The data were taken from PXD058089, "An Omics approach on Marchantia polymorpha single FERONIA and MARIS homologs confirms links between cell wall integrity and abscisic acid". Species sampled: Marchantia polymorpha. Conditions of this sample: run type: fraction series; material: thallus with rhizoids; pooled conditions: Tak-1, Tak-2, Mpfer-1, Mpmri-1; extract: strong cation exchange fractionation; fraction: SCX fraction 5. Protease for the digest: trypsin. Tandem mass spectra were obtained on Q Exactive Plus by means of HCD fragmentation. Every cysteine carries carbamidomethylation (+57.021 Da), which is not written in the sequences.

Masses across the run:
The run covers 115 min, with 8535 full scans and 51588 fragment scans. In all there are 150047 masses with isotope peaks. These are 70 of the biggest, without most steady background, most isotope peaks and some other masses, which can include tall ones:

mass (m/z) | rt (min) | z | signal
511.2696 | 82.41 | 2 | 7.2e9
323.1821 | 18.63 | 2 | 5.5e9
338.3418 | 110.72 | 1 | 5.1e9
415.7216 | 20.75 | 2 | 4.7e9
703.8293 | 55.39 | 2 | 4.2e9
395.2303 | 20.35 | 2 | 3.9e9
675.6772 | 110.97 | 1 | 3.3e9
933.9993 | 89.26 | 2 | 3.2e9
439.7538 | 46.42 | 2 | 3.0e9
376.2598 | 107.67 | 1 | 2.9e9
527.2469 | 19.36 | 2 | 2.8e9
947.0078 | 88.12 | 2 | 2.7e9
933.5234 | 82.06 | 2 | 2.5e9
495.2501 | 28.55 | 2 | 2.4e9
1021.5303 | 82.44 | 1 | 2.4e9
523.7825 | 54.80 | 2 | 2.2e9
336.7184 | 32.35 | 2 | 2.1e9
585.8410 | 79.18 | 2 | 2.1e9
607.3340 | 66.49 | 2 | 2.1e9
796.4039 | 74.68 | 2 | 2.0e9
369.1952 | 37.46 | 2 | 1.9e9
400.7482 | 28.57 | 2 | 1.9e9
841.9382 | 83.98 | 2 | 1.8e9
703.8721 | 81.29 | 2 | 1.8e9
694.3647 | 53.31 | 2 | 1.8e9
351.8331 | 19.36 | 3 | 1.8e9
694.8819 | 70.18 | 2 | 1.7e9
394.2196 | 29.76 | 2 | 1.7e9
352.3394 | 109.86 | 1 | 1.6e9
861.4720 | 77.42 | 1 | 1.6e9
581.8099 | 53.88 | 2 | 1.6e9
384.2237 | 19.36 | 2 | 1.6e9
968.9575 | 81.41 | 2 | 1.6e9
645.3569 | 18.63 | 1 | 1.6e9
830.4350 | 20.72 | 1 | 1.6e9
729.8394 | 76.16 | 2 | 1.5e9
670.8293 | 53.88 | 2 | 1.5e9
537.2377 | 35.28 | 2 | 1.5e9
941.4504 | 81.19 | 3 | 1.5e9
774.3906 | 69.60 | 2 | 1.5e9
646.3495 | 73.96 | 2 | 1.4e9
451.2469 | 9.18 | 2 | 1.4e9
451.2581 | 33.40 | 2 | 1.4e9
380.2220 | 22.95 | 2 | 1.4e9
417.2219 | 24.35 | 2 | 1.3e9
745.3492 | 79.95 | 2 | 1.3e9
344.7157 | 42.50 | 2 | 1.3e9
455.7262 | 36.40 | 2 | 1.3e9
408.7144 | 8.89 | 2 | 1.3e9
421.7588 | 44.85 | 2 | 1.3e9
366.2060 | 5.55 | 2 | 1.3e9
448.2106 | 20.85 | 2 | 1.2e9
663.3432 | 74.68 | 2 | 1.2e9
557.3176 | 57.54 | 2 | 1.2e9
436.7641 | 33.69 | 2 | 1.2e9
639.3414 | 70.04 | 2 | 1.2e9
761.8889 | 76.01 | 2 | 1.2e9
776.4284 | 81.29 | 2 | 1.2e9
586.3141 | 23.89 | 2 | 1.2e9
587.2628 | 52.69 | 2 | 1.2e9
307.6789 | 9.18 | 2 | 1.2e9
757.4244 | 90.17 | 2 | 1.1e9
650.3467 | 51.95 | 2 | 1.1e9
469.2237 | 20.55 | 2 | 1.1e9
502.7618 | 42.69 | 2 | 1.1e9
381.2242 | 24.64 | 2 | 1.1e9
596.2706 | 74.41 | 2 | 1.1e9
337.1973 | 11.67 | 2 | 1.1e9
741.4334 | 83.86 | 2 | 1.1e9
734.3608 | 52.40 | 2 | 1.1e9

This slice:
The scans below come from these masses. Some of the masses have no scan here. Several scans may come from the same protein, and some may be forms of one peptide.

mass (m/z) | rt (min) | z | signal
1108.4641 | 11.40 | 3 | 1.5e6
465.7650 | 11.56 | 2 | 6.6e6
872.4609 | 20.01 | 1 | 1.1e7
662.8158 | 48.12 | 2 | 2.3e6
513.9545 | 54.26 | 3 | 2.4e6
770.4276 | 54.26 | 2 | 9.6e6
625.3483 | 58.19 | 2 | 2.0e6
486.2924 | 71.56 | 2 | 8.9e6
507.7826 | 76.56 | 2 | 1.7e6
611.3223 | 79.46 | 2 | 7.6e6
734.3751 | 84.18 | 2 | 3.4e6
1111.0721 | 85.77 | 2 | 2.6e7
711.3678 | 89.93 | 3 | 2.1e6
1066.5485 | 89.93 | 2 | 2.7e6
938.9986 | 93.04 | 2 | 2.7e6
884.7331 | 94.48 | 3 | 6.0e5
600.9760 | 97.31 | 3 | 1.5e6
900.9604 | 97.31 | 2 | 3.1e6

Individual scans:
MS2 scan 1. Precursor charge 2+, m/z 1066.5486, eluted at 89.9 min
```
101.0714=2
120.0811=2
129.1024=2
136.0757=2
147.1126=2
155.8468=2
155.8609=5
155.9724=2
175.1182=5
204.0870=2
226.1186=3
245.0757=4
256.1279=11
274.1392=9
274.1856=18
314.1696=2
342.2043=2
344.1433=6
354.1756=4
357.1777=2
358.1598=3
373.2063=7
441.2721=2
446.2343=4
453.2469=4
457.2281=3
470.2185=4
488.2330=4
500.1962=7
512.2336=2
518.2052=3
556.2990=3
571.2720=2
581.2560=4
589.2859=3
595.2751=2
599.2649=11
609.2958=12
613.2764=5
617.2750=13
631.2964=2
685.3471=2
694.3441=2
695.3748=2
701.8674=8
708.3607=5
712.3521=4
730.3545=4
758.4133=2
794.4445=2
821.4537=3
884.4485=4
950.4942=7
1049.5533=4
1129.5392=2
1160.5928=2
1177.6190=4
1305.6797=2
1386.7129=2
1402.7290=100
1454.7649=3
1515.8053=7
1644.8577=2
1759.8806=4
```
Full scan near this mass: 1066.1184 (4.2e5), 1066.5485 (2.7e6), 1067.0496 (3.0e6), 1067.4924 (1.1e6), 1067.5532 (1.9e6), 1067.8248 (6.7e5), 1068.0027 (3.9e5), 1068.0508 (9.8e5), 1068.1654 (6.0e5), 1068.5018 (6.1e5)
Assignments: 175.12 = y1, 274.19 = y2, 446.23 = y4, 609.30 = y5, 708.36 = y6, 821.45 = y7, 950.49 = y8, 1049.55 = y9, 1177.62 = y10, 1305.68 = y11, 1402.73 = y12, 701.87 = y12^2+, 1515.81 = y13, 758.41 = y13^2+, 1644.86 = y14, 1759.88 = y15, 274.14 = b3, 373.21 = b4, 488.23 = b5, 617.28 = b6, 730.35 = b7, 1160.59 = y10-NH3, 256.13 = b3-H2O, 470.22 = b5-H2O, 599.26 = b6-H2O, 712.35 = b7-H2O, 226.12 = internal PQ, 245.08 = internal DE, 314.17 = internal VVD, 344.14 = internal VDE, 354.18 = internal PQQ, 357.18 = internal QVE, 358.16 = internal DEI, 441.27 = internal VELV, 453.25 = internal PQQV, 457.23 = internal VDEI, 695.37 = internal PQQVEL, 101.07 = immonium Q, 136.08 = immonium Y
Possible peptides: {"SSVVDEIPQQVELVYGDVR": 0.99}

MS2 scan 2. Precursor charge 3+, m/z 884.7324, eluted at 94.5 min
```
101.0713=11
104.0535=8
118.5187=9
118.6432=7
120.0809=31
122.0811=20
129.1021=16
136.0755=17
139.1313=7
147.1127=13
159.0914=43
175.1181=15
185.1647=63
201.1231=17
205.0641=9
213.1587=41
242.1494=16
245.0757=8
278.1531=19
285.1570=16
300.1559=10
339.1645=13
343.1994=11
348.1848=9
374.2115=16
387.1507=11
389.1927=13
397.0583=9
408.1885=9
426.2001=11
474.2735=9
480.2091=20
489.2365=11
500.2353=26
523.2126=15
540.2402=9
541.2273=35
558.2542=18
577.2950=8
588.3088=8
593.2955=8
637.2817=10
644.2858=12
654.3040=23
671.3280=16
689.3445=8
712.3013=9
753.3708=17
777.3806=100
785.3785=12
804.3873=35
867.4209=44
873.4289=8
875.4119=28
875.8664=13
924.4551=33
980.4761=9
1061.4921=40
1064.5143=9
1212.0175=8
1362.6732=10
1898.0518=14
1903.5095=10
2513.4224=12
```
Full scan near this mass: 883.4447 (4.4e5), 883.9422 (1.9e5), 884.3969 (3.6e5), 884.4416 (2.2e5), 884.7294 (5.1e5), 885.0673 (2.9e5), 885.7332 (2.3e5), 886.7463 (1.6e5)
Assignments: 175.12 = y1, 374.21 = y3, 489.24 = y4, 588.31 = y5, 689.34 = y6, 804.39 = y7, 875.41 = y8, 1061.49 = y9, 1362.67 = y12, 387.15 = b4, 500.24 = b5, 101.07 = immonium Q, 104.05 = immonium M, 159.09 = immonium W
Possible peptides: {"AADELWN[Deamidated]GADNMSTIWADTVDQAR at M+1": 0.45, "AADELWNGADNMSTIWADTVDQAR at M+2": 0.30, "AADELWNGADN[Deamidated]MSTIWADTVDQAR at M+1": 0.10}

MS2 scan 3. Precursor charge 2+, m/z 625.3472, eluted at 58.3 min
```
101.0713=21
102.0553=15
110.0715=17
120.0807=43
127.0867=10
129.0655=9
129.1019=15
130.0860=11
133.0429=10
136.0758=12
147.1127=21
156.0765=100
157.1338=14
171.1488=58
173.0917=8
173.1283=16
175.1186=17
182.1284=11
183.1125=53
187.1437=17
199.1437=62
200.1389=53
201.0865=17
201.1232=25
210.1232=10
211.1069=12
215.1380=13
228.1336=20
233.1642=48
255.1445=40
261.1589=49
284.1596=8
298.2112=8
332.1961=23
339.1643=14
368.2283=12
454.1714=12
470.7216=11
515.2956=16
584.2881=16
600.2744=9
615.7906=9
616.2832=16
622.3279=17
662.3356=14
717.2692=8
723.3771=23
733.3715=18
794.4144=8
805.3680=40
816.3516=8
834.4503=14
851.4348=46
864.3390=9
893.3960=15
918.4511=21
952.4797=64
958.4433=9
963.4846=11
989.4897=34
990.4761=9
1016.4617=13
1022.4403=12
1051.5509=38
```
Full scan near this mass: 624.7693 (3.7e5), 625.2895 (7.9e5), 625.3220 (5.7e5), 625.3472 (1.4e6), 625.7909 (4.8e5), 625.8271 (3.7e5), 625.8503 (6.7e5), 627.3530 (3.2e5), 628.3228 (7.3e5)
Assignments: 175.12 = y1, 622.33 = y6, 723.38 = y7, 794.41 = y8, 851.43 = y9, 952.48 = y10, 1051.55 = y11, 199.14 = b2, 298.21 = b3, 171.15 = a2, 228.13 = internal LGG, 136.08 = immonium Y
Possible peptides: {"VVVTGATGYLGGR": 0.99}

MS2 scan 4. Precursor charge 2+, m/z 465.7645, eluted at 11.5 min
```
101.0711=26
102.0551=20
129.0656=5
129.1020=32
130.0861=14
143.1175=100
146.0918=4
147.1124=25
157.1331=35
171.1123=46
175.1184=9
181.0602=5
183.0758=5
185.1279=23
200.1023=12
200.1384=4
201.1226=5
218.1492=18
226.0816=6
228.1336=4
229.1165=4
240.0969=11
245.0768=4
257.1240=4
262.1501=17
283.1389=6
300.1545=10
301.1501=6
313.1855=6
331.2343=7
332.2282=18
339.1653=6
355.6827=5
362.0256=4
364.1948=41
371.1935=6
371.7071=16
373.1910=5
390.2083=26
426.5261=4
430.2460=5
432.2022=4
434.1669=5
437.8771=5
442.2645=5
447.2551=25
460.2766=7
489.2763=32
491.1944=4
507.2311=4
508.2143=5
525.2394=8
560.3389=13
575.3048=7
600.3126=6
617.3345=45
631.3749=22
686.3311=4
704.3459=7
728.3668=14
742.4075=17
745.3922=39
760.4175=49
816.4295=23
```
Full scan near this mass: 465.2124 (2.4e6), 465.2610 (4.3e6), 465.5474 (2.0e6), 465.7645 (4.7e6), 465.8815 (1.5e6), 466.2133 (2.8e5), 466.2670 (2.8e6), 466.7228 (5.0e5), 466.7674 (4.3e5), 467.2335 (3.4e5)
Assignments: 175.12 = y1, 262.15 = y2, 390.21 = y3, 489.28 = y4, 617.33 = y5, 745.39 = y6, 816.43 = y7, 185.13 = b2, 313.19 = b3, 600.31 = y5-NH3, 728.37 = y6-NH3, 364.19 = y6-H2O^2+, 157.13 = a2, 101.07 = immonium Q
Possible peptides: {"LAQQVQSR at M+1": 0.99}

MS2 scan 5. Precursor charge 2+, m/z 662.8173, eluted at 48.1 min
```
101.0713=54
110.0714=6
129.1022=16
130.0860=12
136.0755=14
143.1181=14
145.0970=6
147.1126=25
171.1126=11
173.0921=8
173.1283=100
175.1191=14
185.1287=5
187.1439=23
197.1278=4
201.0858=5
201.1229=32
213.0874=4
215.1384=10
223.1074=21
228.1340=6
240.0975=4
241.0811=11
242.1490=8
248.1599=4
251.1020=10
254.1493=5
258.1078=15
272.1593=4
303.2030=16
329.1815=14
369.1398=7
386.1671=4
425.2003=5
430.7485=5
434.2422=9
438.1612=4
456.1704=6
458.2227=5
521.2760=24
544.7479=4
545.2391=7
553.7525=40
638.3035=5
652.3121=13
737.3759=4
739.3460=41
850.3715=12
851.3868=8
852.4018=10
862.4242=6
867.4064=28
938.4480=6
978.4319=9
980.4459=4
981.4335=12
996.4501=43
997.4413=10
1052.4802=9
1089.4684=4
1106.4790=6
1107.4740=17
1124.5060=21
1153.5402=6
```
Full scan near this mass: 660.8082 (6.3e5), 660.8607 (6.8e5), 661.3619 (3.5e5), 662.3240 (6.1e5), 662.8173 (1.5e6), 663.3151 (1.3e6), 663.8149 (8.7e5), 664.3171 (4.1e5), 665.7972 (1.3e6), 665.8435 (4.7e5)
Assignments: 147.11 = y1, 303.20 = y3, 434.24 = y4, 521.28 = y5, 652.31 = y6, 739.35 = y7, 867.41 = y8, 996.45 = y9, 1124.51 = y10, 201.12 = b2, 329.18 = b3, 458.22 = b4, 129.10 = y1-H2O, 130.09 = y1-NH3, 850.37 = y8-NH3, 425.20 = y8-H2O^2+, 978.43 = y9-H2O, 1107.47 = y10-NH3, 553.75 = y10-H2O^2+, 173.13 = a2, 240.10 = internal QE-H2O, 242.15 = internal LQ, 258.11 = internal QE, 386.17 = internal QEQ, 101.07 = immonium Q
Possible peptides: {"SLQEQSMSMGVK": 0.99}

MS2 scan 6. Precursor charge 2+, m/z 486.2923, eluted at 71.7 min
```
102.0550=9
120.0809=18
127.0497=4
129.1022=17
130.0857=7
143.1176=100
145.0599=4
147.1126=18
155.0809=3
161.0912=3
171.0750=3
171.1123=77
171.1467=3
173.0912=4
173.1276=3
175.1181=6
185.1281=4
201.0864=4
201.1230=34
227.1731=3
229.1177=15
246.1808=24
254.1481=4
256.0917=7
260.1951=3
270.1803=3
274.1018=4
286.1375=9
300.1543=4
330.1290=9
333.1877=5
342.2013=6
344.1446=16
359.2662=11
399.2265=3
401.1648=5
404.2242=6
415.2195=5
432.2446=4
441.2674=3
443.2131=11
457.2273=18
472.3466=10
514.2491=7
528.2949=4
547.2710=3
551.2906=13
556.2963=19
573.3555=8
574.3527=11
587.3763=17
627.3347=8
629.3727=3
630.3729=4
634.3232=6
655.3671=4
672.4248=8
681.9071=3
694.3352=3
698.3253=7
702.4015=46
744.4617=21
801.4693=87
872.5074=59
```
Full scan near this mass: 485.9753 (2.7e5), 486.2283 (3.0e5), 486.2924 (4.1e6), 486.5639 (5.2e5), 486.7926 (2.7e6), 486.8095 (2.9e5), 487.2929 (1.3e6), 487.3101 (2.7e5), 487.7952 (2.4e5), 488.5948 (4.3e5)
Assignments: 147.11 = y1, 246.18 = y2, 359.27 = y3, 472.35 = y4, 587.38 = y5, 702.40 = y6, 801.47 = y7, 872.51 = y8, 171.11 = b2, 270.18 = b3, 129.10 = y1-H2O, 130.09 = y1-NH3, 143.12 = a2, 201.12 = internal DL-CO, 227.17 = internal LL, 229.12 = internal DL, 286.14 = internal AVD, 330.13 = internal VDD, 342.20 = internal DLL, 344.14 = internal DDL, 401.16 = internal AVDD, 441.27 = internal DLLV, 443.21 = internal VDDL, 457.23 = internal DDLL
Possible peptides: {"VAVDDLLVK": 0.99}
Another precursor seems to contribute: GSEVADSIM[Oxidation]FATGR (3+, m/z 486.23): 145.06 = b2, 175.12 = y1, 274.10 = b3, 333.19 = y3, 404.22 = y4, 551.29 = y5, 698.33 = y6

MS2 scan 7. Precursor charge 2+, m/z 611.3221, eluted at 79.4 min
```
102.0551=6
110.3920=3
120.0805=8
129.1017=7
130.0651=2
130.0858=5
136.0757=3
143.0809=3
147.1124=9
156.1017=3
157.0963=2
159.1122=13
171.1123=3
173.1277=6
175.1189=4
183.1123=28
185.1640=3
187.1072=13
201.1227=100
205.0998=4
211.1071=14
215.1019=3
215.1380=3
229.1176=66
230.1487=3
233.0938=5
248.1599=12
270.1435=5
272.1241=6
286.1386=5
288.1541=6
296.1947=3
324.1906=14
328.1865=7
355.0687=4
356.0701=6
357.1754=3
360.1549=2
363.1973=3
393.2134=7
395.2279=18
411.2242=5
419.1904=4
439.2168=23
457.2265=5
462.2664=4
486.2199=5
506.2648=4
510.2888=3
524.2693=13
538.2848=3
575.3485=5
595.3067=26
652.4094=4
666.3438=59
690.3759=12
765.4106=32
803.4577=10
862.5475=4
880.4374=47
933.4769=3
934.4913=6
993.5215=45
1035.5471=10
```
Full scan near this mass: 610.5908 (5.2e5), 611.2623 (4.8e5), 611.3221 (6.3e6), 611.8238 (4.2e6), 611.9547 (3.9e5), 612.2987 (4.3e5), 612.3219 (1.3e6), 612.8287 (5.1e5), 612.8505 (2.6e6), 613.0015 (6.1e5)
Assignments: 147.11 = y1, 248.16 = y2, 395.23 = y3, 524.27 = y4, 595.31 = y5, 666.34 = y6, 765.41 = y7, 880.44 = y8, 993.52 = y9, 229.12 = b2, 457.23 = b4, 129.10 = y1-H2O, 130.09 = y1-NH3, 230.15 = y2-H2O, 506.26 = y4-H2O, 211.11 = b2-H2O, 324.19 = b3-H2O, 439.22 = b4-H2O, 538.28 = b5-H2O, 102.06 = a1, 201.12 = a2, 143.08 = internal AA, 171.11 = internal VA, 187.11 = internal DV-CO, 215.10 = internal DV, 272.12 = internal AAE, 286.14 = internal DVA, 328.19 = internal VLD, 357.18 = internal DVAA, 419.19 = internal AAEF, 120.08 = immonium F
Possible peptides: {"EVLDVAAEFTK": 0.99}

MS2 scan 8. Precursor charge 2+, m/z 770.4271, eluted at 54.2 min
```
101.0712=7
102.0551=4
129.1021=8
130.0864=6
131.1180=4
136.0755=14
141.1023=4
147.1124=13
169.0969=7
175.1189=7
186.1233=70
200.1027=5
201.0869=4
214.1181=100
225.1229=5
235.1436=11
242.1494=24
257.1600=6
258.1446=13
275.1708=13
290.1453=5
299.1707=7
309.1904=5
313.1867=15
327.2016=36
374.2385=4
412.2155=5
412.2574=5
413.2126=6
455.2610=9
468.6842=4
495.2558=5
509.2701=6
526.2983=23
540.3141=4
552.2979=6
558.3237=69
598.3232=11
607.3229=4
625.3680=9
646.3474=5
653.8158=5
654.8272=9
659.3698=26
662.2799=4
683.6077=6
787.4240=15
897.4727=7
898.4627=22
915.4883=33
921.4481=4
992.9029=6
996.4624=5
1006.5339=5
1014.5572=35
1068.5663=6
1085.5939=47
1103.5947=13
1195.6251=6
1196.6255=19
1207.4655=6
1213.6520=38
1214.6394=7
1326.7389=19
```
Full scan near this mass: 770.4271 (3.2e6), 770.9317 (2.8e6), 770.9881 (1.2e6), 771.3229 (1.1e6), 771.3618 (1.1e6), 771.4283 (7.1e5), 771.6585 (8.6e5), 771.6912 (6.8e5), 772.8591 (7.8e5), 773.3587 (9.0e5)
Assignments: 147.11 = y1, 275.17 = y2, 374.24 = y3, 558.32 = y5, 659.37 = y6, 787.42 = y7, 915.49 = y8, 1014.56 = y9, 1085.59 = y10, 1213.65 = y11, 1326.74 = y12, 214.12 = b2, 327.20 = b3, 455.26 = b4, 526.30 = b5, 625.37 = b6, 129.10 = y1-H2O, 130.09 = y1-NH3, 257.16 = y2-H2O, 258.14 = y2-NH3, 540.31 = y5-H2O, 897.47 = y8-H2O, 898.46 = y8-NH3, 1068.57 = y10-NH3, 1196.63 = y11-NH3, 598.32 = y11-H2O^2+, 309.19 = b3-H2O, 509.27 = b5-NH3, 186.12 = a2, 200.10 = internal QA, 242.15 = internal IQ, 299.17 = internal QAV, 313.19 = internal IQA, 412.22 = internal PSVQ, 412.26 = internal VIQA, 101.07 = immonium Q
Possible peptides: {"NVIQAVQQTPSVQK": 0.99}

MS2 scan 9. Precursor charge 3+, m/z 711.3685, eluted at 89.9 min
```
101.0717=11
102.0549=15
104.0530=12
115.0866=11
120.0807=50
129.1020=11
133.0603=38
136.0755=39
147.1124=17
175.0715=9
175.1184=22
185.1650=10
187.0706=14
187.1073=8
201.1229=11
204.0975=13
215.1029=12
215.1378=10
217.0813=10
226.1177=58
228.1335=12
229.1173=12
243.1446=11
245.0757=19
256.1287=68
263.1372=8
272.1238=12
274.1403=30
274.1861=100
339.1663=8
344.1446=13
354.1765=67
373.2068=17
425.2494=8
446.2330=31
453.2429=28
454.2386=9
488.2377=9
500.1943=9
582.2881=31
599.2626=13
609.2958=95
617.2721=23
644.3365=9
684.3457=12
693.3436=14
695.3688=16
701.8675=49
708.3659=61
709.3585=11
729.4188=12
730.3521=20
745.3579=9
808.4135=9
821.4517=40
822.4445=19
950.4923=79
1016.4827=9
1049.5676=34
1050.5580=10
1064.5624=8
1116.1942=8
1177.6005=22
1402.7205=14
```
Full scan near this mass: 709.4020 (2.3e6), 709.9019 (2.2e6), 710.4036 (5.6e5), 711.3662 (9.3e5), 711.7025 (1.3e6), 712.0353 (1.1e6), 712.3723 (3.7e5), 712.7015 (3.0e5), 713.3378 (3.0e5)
The same neutral mass as scan 1, at another charge and at about the same time. Shared peaks include that scan's y5, y6, y7, y8, y9, y10, y12 and y12^2+.
Assignments: 175.12 = y1, 274.19 = y2, 446.23 = y4, 609.30 = y5, 708.37 = y6, 821.45 = y7, 950.49 = y8, 1049.57 = y9, 1177.60 = y10, 1402.72 = y12, 701.87 = y12^2+, 175.07 = b2, 274.14 = b3, 373.21 = b4, 488.24 = b5, 617.27 = b6, 730.35 = b7, 644.34 = y11-H2O^2+, 693.34 = y12-NH3^2+, 256.13 = b3-H2O, 599.26 = b6-H2O, 187.11 = internal SV, 201.12 = internal VE-CO, 215.10 = internal VD, 217.08 = internal DE-CO, 226.12 = internal PQ, 228.13 = internal QV, 229.12 = internal VE, 245.08 = internal DE, 263.14 = internal VY, 272.12 = internal GDV, 344.14 = internal VDE, 354.18 = internal PQQ, 453.24 = internal PQQV, 582.29 = internal PQQVE, 695.37 = internal PQQVEL, 101.07 = immonium Q, 102.05 = immonium E, 136.08 = immonium Y
Possible peptides: {"SSVVDEIPQQVELVYGDVR": 0.99}

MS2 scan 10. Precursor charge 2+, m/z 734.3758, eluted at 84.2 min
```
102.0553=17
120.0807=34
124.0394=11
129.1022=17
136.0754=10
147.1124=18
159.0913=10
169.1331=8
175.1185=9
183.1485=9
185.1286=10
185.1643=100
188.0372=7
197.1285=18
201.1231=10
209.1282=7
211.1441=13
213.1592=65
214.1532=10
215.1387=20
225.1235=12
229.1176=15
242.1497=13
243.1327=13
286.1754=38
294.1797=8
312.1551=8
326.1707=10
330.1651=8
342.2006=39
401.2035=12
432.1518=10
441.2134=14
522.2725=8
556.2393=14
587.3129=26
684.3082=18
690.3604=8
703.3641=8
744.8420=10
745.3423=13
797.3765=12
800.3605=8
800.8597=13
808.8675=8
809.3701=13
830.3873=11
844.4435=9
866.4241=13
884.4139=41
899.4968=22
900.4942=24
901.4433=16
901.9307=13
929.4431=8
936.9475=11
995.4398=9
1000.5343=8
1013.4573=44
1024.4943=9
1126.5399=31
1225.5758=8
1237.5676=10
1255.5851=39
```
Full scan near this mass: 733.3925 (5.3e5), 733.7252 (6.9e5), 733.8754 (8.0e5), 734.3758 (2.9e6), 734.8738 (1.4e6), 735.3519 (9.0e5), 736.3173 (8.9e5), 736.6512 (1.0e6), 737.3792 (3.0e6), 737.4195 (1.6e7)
Assignments: 147.11 = y1, 441.21 = y3, 556.24 = y4, 684.31 = y5, 797.38 = y6, 884.41 = y7, 1013.46 = y8, 1126.54 = y9, 1255.59 = y10, 213.16 = b2, 342.20 = b3, 129.10 = y1-H2O, 995.44 = y8-H2O, 1237.57 = y10-H2O, 185.16 = a2, 201.12 = internal SI, 214.15 = internal IQ-CO, 215.14 = internal EL-CO, 225.12 = internal EL-H2O, 229.12 = internal VE, 242.15 = internal IQ, 243.13 = internal EL, 312.16 = internal LES-H2O, 330.17 = internal LES, 102.06 = immonium E, 136.08 = immonium Y
Possible peptides: {"LVELESIQDYMK": 0.99}

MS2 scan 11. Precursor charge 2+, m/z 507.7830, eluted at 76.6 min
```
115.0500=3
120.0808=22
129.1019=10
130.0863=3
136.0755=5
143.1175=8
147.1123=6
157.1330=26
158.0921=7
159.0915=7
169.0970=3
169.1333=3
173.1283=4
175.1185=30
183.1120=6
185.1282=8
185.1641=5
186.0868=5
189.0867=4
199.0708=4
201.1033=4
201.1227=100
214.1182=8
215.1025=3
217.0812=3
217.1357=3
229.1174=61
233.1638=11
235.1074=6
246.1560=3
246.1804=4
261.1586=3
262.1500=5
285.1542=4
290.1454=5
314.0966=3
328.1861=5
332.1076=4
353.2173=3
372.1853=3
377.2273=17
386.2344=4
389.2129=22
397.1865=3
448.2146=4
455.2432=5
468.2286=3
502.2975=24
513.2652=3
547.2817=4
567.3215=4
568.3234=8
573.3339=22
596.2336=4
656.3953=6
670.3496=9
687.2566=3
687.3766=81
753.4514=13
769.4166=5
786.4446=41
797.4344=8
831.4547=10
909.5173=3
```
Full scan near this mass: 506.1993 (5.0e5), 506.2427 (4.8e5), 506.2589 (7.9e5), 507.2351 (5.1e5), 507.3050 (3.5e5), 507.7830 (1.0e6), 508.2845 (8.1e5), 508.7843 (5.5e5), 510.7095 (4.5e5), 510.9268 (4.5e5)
Assignments: 175.12 = y1, 290.15 = y2, 389.21 = y3, 502.30 = y4, 573.33 = y5, 687.38 = y6, 786.44 = y7, 229.12 = b2, 328.19 = b3, 513.27 = b5, 158.09 = y1-NH3, 372.19 = y3-NH3, 670.35 = y6-NH3, 769.42 = y7-NH3, 201.12 = a2, 157.13 = internal AL-CO, 185.13 = internal AL, 186.09 = internal NA, 214.12 = internal VN, 215.10 = internal VD, 285.15 = internal VNA
Possible peptides: {"DLVNALVDR": 0.99}

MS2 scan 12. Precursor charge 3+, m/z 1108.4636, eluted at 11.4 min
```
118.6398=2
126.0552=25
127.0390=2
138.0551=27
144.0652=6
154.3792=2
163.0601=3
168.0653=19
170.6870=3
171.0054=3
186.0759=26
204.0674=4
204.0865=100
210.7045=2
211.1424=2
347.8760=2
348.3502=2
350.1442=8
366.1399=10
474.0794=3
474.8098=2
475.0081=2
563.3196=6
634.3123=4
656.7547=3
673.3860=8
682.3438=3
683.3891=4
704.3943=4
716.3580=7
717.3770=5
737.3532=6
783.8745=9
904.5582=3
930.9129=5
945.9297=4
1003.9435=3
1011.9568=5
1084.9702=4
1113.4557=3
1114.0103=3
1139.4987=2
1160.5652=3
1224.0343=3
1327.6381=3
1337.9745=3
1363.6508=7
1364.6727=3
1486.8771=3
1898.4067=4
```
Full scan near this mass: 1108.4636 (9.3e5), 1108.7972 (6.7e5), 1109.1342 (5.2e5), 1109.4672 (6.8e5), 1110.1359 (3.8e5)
Assignments: none
Possible peptides: unknown

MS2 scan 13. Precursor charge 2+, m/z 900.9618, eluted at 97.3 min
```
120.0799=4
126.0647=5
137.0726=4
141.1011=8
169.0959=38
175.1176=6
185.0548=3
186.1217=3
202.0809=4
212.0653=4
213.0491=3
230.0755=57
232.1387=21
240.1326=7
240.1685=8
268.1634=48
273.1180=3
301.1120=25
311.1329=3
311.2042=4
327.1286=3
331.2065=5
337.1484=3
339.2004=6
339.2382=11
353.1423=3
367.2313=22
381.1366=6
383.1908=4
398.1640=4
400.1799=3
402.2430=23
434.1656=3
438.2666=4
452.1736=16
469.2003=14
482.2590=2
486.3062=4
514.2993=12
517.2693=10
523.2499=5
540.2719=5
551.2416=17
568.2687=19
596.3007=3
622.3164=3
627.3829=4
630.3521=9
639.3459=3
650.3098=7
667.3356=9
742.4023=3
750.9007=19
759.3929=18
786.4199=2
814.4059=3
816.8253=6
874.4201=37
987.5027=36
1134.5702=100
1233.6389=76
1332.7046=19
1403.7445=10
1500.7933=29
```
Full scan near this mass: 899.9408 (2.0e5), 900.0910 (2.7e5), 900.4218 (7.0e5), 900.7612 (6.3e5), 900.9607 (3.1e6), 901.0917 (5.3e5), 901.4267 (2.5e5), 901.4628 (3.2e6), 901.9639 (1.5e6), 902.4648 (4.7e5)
Assignments: 175.12 = y1, 232.14 = y2, 331.21 = y3, 402.24 = y4, 517.27 = y5, 630.35 = y6, 759.39 = y7, 874.42 = y8, 987.50 = y9, 1134.57 = y10, 1233.64 = y11, 1332.70 = y12, 1403.74 = y13, 1500.79 = y14, 750.90 = y14^2+, 786.42 = y15^2+, 230.08 = b2, 301.11 = b3, 398.16 = b4, 469.20 = b5, 568.27 = b6, 667.34 = b7, 814.41 = b8, 212.07 = b2-H2O, 213.05 = b2-NH3, 381.14 = b4-NH3, 452.17 = b5-NH3, 551.24 = b6-NH3, 650.31 = b7-NH3, 202.08 = a2, 273.12 = a3, 540.27 = a6, 639.35 = a7, 141.10 = internal AP-CO, 169.10 = internal AP, 240.13 = internal APA, 268.16 = internal PAV, 339.20 = internal APAV, 367.23 = internal PAVV, 514.30 = internal PAVVF, 627.38 = internal PAVVFI, 120.08 = immonium F
Possible peptides: {"DNAPAVVFIDELDAVGR": 0.99}

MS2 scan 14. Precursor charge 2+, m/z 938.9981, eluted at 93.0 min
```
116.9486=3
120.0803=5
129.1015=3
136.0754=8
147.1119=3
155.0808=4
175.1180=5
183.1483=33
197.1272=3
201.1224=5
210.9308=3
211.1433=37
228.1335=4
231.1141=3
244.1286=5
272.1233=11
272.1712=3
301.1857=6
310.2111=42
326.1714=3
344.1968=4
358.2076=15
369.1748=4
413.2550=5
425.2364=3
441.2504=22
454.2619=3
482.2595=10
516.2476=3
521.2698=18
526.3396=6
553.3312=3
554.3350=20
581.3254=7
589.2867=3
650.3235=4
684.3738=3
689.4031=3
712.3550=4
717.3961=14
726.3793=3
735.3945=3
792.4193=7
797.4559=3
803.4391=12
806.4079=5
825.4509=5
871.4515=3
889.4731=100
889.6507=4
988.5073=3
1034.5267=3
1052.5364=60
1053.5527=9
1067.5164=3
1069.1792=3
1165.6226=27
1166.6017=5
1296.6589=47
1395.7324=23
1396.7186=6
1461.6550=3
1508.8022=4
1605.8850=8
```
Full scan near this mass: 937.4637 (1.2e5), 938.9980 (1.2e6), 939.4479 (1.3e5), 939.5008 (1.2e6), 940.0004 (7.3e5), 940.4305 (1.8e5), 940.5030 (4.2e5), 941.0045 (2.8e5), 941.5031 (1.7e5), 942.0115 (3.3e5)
Assignments: 147.11 = y1, 301.19 = y3, 358.21 = y4, 521.27 = y5, 735.39 = y7, 792.42 = y8, 889.47 = y9, 1052.54 = y10, 1165.62 = y11, 1296.66 = y12, 1395.73 = y13, 1508.80 = y14, 803.44 = y15^2+, 272.12 = b3, 369.17 = b4, 482.26 = b5, 581.33 = b6, 825.45 = b8, 988.51 = b9, 129.10 = y1-H2O, 717.40 = y7-H2O, 1034.53 = y10-H2O, 244.13 = a3, 454.26 = a5, 553.33 = a6, 797.46 = a8, 155.08 = internal PG, 183.15 = internal PI-CO, 197.13 = internal VP, 211.14 = internal PI, 231.11 = internal VM, 310.21 = internal VPI, 344.20 = internal IVM, 441.25 = internal PIVM, 554.34 = internal PIVML, 136.08 = immonium Y
Possible peptides: {"DGVPIVMLYPGTIYGPGK": 0.99}

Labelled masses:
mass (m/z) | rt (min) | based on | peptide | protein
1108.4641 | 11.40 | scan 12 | unknown | -
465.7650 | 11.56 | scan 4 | LAQQVQSR at M+1 | AAA+ ATPase domain-containing protein (A0A176WL01)
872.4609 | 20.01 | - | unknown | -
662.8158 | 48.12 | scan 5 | SLQEQSMSMGVK | Vacuolar protein sorting-associated protein 52 A (A0AAF6BUK5)
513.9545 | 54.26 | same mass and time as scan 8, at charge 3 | NVIQAVQQTPSVQK | NAD-dependent epimerase/dehydratase domain-containing protein (A0A176WG22)
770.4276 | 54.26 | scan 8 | NVIQAVQQTPSVQK | NAD-dependent epimerase/dehydratase domain-containing protein (A0A176WG22)
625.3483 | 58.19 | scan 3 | VVVTGATGYLGGR | NAD-dependent epimerase/dehydratase domain-containing protein (A0A176WG22)
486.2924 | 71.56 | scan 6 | VAVDDLLVK | Vacuolar protein sorting-associated protein 52 A (A0AAF6BUK5)
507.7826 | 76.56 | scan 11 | DLVNALVDR | AAA+ ATPase domain-containing protein (A0A176WL01)
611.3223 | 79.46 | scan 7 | EVLDVAAEFTK | NAD-dependent epimerase/dehydratase domain-containing protein (A0A176WG22)
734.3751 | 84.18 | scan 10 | LVELESIQDYMK | Vacuolar protein sorting-associated protein 52 A (A0AAF6BUK5)
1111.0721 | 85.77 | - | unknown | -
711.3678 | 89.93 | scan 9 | SSVVDEIPQQVELVYGDVR | NAD-dependent epimerase/dehydratase domain-containing protein (A0A176WG22)
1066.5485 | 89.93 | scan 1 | SSVVDEIPQQVELVYGDVR | NAD-dependent epimerase/dehydratase domain-containing protein (A0A176WG22)
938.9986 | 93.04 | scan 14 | DGVPIVMLYPGTIYGPGK | NAD-dependent epimerase/dehydratase domain-containing protein (A0A176WG22)
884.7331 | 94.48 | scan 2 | AADELWN[Deamidated]GADNMSTIWADTVDQAR at M+1 (uncertain) | AAA+ ATPase domain-containing protein (A0A176WL01)
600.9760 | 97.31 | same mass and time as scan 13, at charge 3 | DNAPAVVFIDELDAVGR | AAA+ ATPase domain-containing protein (A0A176WL01)
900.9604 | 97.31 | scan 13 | DNAPAVVFIDELDAVGR | AAA+ ATPase domain-containing protein (A0A176WL01)

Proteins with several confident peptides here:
- Scans 1, 3, 7, 8, 9 and 14: 5 peptides of NAD-dependent epimerase/dehydratase domain-containing protein (AXG93_1962s1020, A0A176WG22). These scans cover residues 3-15, 34-52, 94-107, 157-174 and 268-278 of its 360 residues.
- Scans 2, 4, 11 and 13: 4 peptides of AAA+ ATPase domain-containing protein (AXG93_3559s1040, A0A176WL01). These scans cover residues 380-387, 612-628, 847-870 and 927-935 of its 988 residues.
- Scans 5, 6 and 10: 3 peptides of Vacuolar protein sorting-associated protein 52 A (Mp_6g21530, A0AAF6BUK5). These scans cover residues 81-92, 134-145 and 527-535 of its 707 residues.